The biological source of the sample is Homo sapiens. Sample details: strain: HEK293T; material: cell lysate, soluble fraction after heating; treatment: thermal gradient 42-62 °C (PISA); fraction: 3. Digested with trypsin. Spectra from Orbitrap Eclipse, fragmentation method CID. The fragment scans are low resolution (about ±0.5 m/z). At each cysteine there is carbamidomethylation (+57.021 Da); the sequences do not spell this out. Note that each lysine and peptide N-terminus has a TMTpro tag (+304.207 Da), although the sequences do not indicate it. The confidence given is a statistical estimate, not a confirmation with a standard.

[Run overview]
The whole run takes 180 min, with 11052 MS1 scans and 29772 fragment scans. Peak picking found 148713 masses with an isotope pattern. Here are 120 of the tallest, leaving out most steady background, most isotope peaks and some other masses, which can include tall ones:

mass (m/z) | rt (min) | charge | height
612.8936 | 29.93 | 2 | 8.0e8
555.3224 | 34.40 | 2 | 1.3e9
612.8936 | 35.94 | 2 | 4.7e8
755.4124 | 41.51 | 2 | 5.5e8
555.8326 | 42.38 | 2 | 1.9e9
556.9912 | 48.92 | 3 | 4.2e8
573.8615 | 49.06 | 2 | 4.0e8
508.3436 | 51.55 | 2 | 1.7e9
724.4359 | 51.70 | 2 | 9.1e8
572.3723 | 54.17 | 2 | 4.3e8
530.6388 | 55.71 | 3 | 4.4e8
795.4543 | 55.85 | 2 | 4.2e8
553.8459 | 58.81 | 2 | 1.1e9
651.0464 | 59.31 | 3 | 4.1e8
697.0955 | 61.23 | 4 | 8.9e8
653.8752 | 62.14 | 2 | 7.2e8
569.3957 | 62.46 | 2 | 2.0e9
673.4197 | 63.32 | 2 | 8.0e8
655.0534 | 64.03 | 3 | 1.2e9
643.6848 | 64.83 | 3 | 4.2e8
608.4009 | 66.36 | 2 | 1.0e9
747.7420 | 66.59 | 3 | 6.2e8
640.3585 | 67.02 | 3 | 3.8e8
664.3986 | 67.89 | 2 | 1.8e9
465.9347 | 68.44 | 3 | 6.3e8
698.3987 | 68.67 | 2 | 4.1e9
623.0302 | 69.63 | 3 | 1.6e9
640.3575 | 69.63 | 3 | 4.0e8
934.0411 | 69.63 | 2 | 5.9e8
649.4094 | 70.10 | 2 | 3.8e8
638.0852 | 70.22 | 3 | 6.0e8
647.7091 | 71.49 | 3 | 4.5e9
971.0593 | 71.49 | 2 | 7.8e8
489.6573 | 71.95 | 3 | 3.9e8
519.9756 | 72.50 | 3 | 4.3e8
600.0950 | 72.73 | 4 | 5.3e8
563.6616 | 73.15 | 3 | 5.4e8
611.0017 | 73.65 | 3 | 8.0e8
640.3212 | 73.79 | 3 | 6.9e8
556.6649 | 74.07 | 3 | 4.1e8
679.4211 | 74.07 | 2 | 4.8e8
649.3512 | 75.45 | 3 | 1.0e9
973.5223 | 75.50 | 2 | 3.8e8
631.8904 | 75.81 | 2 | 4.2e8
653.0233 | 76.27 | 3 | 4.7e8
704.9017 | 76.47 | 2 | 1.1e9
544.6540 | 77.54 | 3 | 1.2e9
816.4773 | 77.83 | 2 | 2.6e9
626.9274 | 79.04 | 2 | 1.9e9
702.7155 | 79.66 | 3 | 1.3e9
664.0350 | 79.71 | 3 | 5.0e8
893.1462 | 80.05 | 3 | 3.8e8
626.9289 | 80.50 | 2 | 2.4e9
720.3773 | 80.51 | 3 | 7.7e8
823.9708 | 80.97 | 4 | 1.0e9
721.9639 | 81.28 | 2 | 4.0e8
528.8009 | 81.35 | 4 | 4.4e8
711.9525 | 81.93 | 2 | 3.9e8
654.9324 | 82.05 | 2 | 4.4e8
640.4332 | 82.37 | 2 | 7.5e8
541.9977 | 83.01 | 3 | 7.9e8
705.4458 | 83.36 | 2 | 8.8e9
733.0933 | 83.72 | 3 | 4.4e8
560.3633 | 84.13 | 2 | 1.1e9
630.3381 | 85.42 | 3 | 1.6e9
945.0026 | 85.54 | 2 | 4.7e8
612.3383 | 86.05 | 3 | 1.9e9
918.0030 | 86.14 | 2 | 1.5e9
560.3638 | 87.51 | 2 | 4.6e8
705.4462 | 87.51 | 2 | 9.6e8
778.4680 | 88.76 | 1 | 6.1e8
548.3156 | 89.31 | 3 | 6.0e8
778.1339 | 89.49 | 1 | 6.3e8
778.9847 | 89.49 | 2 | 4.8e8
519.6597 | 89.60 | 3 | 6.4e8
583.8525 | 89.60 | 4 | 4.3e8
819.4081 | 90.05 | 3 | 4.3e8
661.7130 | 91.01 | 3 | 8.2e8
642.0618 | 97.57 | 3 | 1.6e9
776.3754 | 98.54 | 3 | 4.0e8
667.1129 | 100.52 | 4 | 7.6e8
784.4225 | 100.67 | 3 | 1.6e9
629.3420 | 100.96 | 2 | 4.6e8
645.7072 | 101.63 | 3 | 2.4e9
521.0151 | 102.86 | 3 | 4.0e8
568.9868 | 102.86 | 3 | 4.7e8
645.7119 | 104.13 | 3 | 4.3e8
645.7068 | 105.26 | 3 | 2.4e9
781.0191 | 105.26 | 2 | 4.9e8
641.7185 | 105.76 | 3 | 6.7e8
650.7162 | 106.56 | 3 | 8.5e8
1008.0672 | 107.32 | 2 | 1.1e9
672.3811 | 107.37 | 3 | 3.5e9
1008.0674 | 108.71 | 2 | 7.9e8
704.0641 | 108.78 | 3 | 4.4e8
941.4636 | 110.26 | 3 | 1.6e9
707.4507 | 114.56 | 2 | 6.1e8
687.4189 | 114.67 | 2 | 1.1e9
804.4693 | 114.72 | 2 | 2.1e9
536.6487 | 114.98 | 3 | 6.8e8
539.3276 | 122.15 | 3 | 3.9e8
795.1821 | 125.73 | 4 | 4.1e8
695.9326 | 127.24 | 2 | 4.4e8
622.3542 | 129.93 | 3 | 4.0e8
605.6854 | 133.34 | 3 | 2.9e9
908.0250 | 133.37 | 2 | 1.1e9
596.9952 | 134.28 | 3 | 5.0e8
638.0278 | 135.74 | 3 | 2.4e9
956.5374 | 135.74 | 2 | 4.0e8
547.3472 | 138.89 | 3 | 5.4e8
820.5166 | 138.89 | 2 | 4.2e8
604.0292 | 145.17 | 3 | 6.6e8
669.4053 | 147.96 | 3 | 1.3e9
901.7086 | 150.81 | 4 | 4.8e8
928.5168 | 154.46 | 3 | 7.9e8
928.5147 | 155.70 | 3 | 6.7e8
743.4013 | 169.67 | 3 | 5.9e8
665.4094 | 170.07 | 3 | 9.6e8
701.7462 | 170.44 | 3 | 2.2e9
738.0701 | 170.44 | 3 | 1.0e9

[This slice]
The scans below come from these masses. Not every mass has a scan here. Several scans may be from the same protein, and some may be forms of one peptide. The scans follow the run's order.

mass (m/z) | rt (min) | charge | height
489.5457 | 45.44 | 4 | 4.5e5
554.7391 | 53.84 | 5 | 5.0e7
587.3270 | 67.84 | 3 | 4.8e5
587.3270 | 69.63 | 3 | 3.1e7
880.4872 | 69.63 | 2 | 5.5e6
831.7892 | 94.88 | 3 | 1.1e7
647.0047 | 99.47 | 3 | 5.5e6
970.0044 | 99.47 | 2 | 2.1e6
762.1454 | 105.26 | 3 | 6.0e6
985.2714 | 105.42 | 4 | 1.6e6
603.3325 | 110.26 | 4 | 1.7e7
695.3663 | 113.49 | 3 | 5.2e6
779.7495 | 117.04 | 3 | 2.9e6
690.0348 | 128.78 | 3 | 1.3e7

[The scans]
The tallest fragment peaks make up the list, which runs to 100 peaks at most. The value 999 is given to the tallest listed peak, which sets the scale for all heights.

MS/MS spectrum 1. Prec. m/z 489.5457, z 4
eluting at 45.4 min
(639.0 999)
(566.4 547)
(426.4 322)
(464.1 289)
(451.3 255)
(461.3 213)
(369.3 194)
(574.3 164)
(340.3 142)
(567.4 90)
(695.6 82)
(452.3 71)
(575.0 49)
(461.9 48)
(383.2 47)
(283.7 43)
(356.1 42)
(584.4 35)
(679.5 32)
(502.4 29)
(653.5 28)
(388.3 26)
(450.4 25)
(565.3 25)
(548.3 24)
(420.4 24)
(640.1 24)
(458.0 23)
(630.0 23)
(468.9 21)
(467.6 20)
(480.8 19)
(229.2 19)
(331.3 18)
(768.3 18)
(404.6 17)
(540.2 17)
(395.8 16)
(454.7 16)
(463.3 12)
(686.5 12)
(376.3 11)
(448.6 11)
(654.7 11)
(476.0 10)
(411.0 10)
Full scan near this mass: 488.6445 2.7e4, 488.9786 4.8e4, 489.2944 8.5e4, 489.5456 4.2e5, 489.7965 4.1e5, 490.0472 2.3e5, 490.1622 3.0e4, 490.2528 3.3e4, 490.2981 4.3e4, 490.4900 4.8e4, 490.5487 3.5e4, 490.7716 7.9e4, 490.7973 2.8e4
First choice: KPSPEELDK
Certainty: 99%
Protein: Ubiquitin-associated domain-containing protein 1 (UBAC1, Q9BSL1)
What each peak is: 639.0 b6++, 566.4 y2, 451.3 y1, 461.3 b3++, 369.3 b1++, 574.3 b5++, 340.3 y3++, 567.4 y2 isotope, 695.6 b7++, 452.3 y1 isotope, 283.7 y2++, 679.5 y3, 548.3 y2-H2O

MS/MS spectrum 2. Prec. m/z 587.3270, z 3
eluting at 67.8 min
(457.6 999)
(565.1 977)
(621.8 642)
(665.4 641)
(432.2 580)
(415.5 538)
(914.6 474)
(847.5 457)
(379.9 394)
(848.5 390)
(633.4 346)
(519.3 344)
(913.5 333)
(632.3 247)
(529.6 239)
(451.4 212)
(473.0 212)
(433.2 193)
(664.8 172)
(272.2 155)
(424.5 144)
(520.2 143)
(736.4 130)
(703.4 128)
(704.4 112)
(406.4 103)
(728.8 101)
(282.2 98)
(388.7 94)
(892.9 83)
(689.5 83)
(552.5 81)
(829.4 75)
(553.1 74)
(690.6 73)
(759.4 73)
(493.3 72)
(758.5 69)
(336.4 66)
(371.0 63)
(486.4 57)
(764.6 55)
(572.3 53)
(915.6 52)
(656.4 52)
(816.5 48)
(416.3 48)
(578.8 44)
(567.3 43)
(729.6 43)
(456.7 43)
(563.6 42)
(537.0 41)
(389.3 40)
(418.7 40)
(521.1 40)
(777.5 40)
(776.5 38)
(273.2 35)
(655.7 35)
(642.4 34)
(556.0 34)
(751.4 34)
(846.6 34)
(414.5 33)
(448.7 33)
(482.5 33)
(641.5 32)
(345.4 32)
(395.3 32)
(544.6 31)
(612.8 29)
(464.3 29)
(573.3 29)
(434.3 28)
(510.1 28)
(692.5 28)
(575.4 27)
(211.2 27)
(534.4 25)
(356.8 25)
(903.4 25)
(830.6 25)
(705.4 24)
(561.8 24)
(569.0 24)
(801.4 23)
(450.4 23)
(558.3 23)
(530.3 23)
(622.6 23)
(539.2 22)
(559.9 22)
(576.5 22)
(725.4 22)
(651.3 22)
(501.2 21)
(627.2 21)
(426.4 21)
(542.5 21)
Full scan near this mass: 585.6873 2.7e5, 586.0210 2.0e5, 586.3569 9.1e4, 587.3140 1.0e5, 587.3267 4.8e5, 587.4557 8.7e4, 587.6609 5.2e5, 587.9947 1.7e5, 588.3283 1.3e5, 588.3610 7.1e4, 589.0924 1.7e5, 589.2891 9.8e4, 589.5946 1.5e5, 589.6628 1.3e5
First choice: TPSVSAPLALSCPR
Certainty: 99%
Protein: LIM domain-containing protein 1 (LIMD1, Q9UGP4)
What each peak is: 457.6 y8++, 565.1 b9++, 621.8 b10++, 432.2 y3, 847.5 b6, 519.3 y4, 913.5 y8, 632.3 y5, 529.6 b8++, 473.0 b7++, 433.2 y3 isotope, 664.8 b11++, 272.2 y2, 424.5 b6++, 520.2 y4 isotope, 736.4 b12-H2O++ or b12-NH3++, 703.4 y6, 406.4 b1, 689.5 b4, 758.5 b5-H2O, 816.5 y7, 776.5 b5

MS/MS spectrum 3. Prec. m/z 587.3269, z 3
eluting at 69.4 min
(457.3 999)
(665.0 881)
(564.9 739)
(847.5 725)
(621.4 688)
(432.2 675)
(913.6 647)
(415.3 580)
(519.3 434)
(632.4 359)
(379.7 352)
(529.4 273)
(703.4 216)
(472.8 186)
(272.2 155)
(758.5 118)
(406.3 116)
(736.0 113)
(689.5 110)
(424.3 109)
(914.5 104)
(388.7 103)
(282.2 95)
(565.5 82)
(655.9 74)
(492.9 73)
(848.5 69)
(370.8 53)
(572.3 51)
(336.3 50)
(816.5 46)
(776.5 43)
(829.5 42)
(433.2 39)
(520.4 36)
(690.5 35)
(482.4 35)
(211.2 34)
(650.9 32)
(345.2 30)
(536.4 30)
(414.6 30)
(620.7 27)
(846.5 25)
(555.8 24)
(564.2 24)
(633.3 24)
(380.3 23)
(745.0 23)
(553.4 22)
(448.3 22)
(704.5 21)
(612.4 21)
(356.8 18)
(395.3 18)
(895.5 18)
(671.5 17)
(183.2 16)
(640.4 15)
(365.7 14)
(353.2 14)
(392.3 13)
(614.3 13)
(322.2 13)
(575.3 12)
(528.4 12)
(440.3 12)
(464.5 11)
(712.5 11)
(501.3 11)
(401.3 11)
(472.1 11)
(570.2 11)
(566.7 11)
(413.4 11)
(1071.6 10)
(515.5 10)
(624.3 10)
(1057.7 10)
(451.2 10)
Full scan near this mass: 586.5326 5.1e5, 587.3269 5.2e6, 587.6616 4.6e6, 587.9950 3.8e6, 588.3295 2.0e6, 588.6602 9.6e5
The same precursor as scan 2, but 2 min later. Recurring here: that scan's y2, y3, y4, y5, y6, y7, y8 and y8++.
First choice: TPSVSAPLALSCPR
Certainty: 99%
Protein: LIM domain-containing protein 1 (LIMD1, Q9UGP4)
What each peak is: 457.3 y8++, 665.0 b11++, 564.9 b9++, 847.5 b6, 621.4 b10++, 432.2 y3, 913.6 y8, 519.3 y4, 632.4 y5, 529.4 b8++, 703.4 y6, 472.8 b7++, 272.2 y2, 758.5 b5-H2O, 406.3 b1, 736.0 b12-H2O++, 689.5 b4, 424.3 b6++, 914.5 y8 isotope, 388.7 b5++, 492.9 y9++, 848.5 b6 isotope, 572.3 b3-H2O, 816.5 y7, 776.5 b5, 829.5 b6-H2O, 433.2 y3 isotope, 690.5 b4 isotope, 536.4 y10++, 633.3 y5 isotope, 745.0 b12++, 448.3 y8-H2O++, 704.5 y6 isotope, 612.4 b10-H2O++, 1071.6 y10

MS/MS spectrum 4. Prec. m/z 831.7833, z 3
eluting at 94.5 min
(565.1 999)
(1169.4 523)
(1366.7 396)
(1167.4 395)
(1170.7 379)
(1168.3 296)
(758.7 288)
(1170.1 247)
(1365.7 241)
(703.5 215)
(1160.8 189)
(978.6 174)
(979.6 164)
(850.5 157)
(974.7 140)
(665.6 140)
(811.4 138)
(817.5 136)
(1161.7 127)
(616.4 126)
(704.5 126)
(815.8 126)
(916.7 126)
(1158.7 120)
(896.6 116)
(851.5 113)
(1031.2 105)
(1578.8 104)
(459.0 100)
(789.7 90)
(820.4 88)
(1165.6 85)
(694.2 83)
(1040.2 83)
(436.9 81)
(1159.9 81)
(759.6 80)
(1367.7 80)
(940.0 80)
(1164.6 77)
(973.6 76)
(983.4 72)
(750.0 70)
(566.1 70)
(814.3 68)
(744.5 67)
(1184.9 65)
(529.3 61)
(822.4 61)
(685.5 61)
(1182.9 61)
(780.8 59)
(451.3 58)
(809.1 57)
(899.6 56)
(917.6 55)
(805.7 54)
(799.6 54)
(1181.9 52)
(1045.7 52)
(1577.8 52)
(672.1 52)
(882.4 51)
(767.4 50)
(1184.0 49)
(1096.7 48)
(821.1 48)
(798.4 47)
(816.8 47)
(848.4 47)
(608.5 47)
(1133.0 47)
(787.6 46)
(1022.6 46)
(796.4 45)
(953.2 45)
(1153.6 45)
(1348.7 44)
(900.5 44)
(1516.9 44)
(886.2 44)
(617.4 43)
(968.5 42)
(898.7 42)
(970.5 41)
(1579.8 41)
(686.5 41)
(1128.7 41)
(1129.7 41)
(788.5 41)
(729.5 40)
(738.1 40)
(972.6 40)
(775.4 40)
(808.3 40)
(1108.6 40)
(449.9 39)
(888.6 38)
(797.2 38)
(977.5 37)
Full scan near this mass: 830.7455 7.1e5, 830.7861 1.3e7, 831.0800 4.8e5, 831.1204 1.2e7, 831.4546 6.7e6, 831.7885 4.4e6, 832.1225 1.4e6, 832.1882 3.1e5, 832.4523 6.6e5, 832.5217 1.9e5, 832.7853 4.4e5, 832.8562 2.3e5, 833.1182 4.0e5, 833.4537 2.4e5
First choice: RLQITPDSNGEQFSSLIQR
Certainty: 99%
Protein: E3 ubiquitin-protein ligase NEDD4-like (NEDD4L, Q96PU5)
What each peak is: 565.1 b7++, 758.7 b11++, 1365.7 y12, 703.5 y6, 978.6 y8, 850.5 y7, 665.6 b9++, 616.4 y5, 704.5 y6 isotope, 916.7 b5, 896.6 y16++, 459.0 b5++, 789.7 y14++, 694.2 b10++, 1164.6 y10, 529.3 y4, 899.6 b5-NH3, 917.6 b5 isotope, 1577.8 y14, 1348.7 y12-NH3, 617.4 y5 isotope, 898.7 b5-H2O, 1128.7 b7

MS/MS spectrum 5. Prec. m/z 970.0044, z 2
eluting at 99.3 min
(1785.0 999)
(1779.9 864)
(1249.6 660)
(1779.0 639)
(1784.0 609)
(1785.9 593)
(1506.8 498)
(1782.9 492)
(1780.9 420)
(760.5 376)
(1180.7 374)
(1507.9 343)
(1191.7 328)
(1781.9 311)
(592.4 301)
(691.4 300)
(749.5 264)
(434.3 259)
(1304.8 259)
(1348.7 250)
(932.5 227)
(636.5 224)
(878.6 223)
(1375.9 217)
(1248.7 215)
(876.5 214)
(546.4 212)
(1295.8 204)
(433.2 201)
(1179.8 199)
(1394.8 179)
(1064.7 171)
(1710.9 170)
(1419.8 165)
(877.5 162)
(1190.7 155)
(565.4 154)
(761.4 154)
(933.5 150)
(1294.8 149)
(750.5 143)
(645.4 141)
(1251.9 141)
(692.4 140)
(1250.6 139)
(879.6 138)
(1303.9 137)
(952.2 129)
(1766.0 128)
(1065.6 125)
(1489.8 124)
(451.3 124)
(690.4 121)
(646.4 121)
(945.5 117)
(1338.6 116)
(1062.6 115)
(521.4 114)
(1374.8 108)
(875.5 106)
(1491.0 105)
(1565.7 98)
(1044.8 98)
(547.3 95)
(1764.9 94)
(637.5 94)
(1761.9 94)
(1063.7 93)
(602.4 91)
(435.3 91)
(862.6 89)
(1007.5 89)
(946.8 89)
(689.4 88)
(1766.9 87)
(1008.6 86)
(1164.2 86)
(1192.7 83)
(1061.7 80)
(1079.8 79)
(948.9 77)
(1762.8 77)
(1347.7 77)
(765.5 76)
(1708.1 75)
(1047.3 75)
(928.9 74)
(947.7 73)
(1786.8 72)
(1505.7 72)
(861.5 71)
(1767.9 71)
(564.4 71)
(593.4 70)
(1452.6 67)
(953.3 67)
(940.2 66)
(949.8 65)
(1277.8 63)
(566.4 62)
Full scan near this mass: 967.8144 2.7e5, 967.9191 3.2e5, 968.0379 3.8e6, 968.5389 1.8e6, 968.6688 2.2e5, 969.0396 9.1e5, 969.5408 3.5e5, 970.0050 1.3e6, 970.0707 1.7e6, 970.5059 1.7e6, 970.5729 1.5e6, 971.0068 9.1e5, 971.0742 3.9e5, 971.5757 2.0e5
First choice: ESAVGQMGWSGGLSLR
Certainty: 90%
Protein: 182 kDa tankyrase-1-binding protein (TNKS1BP1, Q9C0C2)
What each peak is: 1191.7 y11, 592.4 b3, 691.4 b4, 434.3 b1, 932.5 y9, 1248.7 y12, 876.5 b6, 1394.8 b11, 1064.7 b8, 933.5 y9 isotope, 692.4 b4 isotope, 1766.0 b15 isotope, 1065.6 b8 isotope, 521.4 b2, 875.5 y8, 1764.9 b15, 602.4 y6, 435.3 b1 isotope, 1007.5 b7, 689.4 y7, 1192.7 y11 isotope, 1347.7 y13, 1505.7 y15, 564.4 a3, 593.4 b3 isotope

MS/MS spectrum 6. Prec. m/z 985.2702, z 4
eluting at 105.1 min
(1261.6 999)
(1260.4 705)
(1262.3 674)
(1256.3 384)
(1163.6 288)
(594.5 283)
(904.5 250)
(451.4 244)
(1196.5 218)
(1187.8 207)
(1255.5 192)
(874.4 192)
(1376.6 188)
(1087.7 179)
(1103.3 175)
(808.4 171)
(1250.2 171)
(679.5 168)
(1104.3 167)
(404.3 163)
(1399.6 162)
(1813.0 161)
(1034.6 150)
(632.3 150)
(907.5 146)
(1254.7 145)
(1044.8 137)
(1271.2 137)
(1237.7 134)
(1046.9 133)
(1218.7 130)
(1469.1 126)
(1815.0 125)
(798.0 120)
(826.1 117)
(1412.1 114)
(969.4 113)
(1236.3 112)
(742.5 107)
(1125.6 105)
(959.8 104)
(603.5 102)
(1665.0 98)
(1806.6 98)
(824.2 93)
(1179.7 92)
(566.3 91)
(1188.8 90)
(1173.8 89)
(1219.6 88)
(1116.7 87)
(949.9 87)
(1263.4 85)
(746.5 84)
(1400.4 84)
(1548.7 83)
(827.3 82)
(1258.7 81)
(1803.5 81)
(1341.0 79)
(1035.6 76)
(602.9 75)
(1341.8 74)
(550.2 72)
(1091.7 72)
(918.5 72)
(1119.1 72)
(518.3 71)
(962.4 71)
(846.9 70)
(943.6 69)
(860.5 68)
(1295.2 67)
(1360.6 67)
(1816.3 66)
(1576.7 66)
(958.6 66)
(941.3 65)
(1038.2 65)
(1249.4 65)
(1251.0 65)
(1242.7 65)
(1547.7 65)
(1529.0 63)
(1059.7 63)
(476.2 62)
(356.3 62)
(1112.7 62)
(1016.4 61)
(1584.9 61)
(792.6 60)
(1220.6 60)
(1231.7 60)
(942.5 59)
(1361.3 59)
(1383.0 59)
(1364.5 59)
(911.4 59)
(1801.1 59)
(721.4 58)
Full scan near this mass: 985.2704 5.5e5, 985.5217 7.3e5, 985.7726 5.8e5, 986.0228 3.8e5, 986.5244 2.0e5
Compared with scan 1, this peptide measures about 1982.90 Da heavier. Recurring here: that scan's y1, y2 and y3. Shifted by that mass, divided by the ion's charge: scan 1's b1++ to 1360.6 (b18++ here).
First choice: VNNNQQNAACEWLLGDRKPSPEELDK
Certainty: 99%
Protein: Ubiquitin-associated domain-containing protein 1 (UBAC1, Q9BSL1)
What each peak is: 1260.4 y16++, 1163.6 b25+++, 451.4 y1, 1196.5 y15++, 874.4 b5, 1376.6 y18++, 1103.3 y14++ or y23+++, 808.4 y4, 679.5 y3, 404.3 b1, 1034.6 y6, 632.3 b3, 1046.9 y13++, 1218.7 y8, 1469.1 y20++, 798.0 y15+++, 826.1 y9++, 1412.1 y19++, 566.3 y2, 1219.6 y8 isotope, 1116.7 b7, 746.5 b4, 1400.4 b19-H2O++, 1258.7 b9, 1341.0 y17++, 1035.6 y6 isotope, 518.3 b2, 1360.6 b18++, 1547.7 b11

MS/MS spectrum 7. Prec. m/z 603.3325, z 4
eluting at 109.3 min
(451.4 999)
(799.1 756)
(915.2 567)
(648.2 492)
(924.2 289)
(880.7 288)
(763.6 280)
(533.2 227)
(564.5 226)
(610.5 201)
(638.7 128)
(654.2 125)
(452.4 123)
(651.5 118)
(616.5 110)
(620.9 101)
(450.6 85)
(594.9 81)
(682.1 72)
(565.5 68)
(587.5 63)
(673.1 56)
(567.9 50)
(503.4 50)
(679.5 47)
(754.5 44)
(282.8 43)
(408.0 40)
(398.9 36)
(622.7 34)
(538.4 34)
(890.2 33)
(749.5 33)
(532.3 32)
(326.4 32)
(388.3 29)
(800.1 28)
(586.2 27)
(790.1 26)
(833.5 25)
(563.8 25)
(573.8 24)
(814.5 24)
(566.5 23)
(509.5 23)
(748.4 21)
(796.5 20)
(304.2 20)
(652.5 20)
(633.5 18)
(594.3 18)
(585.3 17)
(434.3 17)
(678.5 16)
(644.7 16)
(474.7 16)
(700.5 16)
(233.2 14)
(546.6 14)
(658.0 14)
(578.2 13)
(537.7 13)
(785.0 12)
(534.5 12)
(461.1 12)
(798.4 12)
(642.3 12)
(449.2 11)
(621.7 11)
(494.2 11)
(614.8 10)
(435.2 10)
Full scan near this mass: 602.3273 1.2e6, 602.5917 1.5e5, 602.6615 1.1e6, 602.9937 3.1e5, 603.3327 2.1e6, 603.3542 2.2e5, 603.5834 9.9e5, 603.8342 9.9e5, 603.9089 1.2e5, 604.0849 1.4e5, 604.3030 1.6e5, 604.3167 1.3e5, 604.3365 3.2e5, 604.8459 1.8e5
First choice: IDTRNELESYAYSLK
Certainty: 99%
Protein: Endoplasmic reticulum chaperone BiP (HSPA5, P11021)
What each peak is: 451.4 y1, 799.1 b11++, 915.2 b13-H2O++, 924.2 b13++, 880.7 b12++, 763.6 b10++, 533.2 b2, 564.5 y2, 638.7 b8++, 452.4 y1 isotope, 651.5 y3, 616.5 b3-H2O, 682.1 b9++, 565.5 y2 isotope, 408.0 y4++, 326.4 y3++, 573.8 b7++, 814.5 y4, 796.5 y4-H2O, 652.5 y3 isotope

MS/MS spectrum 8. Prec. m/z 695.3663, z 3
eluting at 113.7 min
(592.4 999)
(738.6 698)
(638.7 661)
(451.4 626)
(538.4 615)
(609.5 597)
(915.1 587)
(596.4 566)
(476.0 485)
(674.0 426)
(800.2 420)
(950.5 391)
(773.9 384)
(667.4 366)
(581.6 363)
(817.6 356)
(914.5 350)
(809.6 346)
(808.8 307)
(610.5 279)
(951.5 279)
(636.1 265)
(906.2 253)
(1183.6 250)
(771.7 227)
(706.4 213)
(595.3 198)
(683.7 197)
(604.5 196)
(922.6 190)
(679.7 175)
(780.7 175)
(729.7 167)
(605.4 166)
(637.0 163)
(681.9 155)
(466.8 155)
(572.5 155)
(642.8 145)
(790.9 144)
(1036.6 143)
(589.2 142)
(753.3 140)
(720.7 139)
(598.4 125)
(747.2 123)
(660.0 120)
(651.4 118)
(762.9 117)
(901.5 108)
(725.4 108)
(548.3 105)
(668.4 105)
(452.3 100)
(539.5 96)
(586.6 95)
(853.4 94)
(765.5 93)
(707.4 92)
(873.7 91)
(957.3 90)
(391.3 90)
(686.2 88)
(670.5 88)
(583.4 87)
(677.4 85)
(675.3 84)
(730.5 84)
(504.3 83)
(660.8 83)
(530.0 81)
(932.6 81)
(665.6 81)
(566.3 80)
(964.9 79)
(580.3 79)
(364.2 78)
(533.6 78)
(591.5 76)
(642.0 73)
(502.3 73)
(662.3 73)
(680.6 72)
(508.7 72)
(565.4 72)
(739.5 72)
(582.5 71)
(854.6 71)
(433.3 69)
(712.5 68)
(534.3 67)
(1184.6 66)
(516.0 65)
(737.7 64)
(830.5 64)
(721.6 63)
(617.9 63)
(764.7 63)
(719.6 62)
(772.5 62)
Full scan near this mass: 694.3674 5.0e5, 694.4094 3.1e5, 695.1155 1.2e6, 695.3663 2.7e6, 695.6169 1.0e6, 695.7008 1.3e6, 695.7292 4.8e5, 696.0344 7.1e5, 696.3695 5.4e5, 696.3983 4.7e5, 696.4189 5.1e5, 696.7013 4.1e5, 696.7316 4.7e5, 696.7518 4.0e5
First choice: FIEDLNM(+15.99)YEASK
Certainty: 99%
Protein: LIM domain-containing protein 1 (LIMD1, Q9UGP4)
What each peak is: 592.4 b7++, 738.6 y4, 638.7 y8++, 451.4 y1, 538.4 y2, 609.5 y3, 674.0 b8++, 773.9 b10++, 809.6 b4, 610.5 y3 isotope, 1183.6 b7, 922.6 b5, 1036.6 b6, 901.5 y5, 539.5 y2 isotope, 591.5 y3-H2O, 565.4 b2, 739.5 y4 isotope, 433.3 y1-H2O, 1184.6 b7 isotope

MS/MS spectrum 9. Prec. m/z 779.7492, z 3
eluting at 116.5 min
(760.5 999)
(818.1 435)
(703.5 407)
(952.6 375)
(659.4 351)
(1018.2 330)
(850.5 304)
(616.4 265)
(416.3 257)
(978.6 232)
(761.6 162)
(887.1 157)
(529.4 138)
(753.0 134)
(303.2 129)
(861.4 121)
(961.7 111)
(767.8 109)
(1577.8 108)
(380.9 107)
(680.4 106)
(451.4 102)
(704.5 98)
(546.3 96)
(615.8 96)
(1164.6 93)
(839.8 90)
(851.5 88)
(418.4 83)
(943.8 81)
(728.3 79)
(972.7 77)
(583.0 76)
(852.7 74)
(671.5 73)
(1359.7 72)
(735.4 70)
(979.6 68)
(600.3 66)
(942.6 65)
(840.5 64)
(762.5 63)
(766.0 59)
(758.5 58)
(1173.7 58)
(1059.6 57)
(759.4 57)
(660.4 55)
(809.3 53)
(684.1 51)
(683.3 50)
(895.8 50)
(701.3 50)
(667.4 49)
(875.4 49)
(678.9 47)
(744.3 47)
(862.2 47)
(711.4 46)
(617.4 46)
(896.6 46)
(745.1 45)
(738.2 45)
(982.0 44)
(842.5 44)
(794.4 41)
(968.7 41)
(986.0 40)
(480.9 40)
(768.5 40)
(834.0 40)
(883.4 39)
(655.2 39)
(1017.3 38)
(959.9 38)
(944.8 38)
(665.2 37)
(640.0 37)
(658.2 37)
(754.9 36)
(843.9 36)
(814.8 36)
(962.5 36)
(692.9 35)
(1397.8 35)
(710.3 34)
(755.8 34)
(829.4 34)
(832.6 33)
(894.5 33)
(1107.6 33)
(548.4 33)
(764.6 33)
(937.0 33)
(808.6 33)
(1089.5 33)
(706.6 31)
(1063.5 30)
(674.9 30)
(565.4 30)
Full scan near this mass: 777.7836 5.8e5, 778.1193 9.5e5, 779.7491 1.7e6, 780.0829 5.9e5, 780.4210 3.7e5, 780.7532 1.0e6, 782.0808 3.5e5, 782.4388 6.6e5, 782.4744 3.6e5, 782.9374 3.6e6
Compared with scan 4, the neutral mass is about 156.10 Da lighter. Shared peaks include scan 4's y4, y5, y6, y7, y8, y10 and y14. Moved by the same mass, divided by the ion's charge: scan 4's b5 to 760.5 (b4 here), b5++ to 380.9 (b4++ here), b7 to 972.7 (b6 here), b10++ to 615.8 (b9++ here), b11++ to 680.4 (b10++ here).
First choice: LQITPDSNGEQFSSLIQR
Certainty: 99%
Protein: E3 ubiquitin-protein ligase NEDD4-like (NEDD4L, Q96PU5)
What each peak is: 760.5 b4, 818.1 b12++, 703.5 y6, 952.6 b15-H2O++, 659.4 b3, 1018.2 b16++, 850.5 y7, 616.4 y5, 416.3 y3, 978.6 y8, 761.6 b4 isotope, 529.4 y4, 303.2 y2, 861.4 b13++, 961.7 b15++, 1577.8 y14, 380.9 b4++, 680.4 b10++, 704.5 y6 isotope, 546.3 b2, 615.8 b9++, 1164.6 y10, 839.8 y15++, 851.5 y7 isotope, 418.4 b1, 972.7 b6, 583.0 y10++, 1359.7 b10, 979.6 y8 isotope, 1173.7 b8, 1059.6 b7, 660.4 b3 isotope, 617.4 y5 isotope, 640.0 y11++, 832.6 y7-H2O, 1107.6 y9

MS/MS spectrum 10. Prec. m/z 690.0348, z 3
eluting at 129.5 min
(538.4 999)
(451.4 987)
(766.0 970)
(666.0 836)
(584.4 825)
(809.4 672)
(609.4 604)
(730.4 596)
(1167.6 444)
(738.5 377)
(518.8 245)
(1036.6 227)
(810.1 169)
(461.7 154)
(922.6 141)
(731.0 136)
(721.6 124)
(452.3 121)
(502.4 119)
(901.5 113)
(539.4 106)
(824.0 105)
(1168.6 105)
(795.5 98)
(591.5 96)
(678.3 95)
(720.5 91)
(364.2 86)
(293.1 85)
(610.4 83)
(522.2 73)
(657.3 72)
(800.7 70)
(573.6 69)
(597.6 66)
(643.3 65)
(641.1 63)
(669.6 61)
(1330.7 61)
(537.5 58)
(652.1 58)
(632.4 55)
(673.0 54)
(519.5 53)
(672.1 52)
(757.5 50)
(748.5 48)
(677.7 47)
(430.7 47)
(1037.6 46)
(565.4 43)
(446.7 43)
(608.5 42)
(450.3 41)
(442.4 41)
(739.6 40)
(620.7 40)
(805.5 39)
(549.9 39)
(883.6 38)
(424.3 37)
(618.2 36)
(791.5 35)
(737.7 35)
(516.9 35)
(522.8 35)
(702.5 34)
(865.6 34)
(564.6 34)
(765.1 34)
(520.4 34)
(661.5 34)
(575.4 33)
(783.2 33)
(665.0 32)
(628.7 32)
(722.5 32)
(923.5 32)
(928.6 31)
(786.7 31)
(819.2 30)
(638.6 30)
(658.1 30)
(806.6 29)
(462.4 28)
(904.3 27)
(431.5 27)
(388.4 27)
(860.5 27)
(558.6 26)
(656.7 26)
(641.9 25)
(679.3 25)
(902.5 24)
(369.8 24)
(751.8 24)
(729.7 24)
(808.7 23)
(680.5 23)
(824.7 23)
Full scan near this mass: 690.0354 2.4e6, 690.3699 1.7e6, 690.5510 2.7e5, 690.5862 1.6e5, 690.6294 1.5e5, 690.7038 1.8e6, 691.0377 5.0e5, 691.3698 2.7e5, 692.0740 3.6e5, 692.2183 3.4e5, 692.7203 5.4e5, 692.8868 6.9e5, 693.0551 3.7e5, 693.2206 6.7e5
Relative to scan 8, the neutral mass is about 15.99 Da lighter. Shared peaks include scan 8's b2, b5, b6, y1, y2, y3, y4 and y5. Moved by the same mass, divided by the ion's charge: scan 8's b7 to 1167.6, b7++ to 584.4, b8++ to 666.0, b10++ to 766.0.
First choice: FIEDLNMYEASK
Certainty: 99%
Protein: LIM domain-containing protein 1 (LIMD1, Q9UGP4)
What each peak is: 538.4 y2, 451.4 y1, 766.0 b10++, 666.0 b8++, 584.4 b7++, 809.4 b4 or b11++, 609.4 y3, 730.4 b9++, 1167.6 b7, 738.5 y4, 518.8 b6++, 1036.6 b6, 922.6 b5, 721.6 b9-H2O++, 901.5 y5, 539.4 y2 isotope, 1168.6 b7 isotope, 591.5 y3-H2O, 720.5 y4-H2O, 610.4 y3 isotope, 1330.7 b8, 537.5 a2, 1037.6 b6 isotope, 565.4 b2, 739.6 y4 isotope, 516.9 y6++, 923.5 b5 isotope, 902.5 y5 isotope

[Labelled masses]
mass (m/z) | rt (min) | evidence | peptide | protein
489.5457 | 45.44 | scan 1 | KPSPEELDK | UBAC1
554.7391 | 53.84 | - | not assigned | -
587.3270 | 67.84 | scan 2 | TPSVSAPLALSCPR | LIMD1
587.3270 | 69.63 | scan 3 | TPSVSAPLALSCPR | LIMD1
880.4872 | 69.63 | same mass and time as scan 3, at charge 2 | TPSVSAPLALSCPR | LIMD1
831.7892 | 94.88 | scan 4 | RLQITPDSNGEQFSSLIQR | NEDD4L
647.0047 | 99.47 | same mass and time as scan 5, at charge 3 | ESAVGQMGWSGGLSLR | TNKS1BP1
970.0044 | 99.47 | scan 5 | ESAVGQMGWSGGLSLR | TNKS1BP1
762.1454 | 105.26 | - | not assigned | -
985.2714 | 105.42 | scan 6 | VNNNQQNAACEWLLGDRKPSPEELDK | UBAC1
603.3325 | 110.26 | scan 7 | IDTRNELESYAYSLK | HSPA5
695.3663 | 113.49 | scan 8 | FIEDLNM(+15.99)YEASK | LIMD1
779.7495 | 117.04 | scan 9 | LQITPDSNGEQFSSLIQR | NEDD4L
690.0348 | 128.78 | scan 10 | FIEDLNMYEASK | LIMD1

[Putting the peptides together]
- Scans 1 and 6: 2 peptides of Ubiquitin-associated domain-containing protein 1 (UBAC1, Q9BSL1). These scans cover residues 313-338 of its 405 residues.
- Scans 2, 3, 8 and 10: 2 peptides of LIM domain-containing protein 1 (LIMD1, Q9UGP4). These scans cover residues 14-25 and 294-307 of its 676 residues.
- Scans 4 and 9: 2 peptides of E3 ubiquitin-protein ligase NEDD4-like (NEDD4L, Q96PU5). These scans cover residues 314-332 of its 975 residues.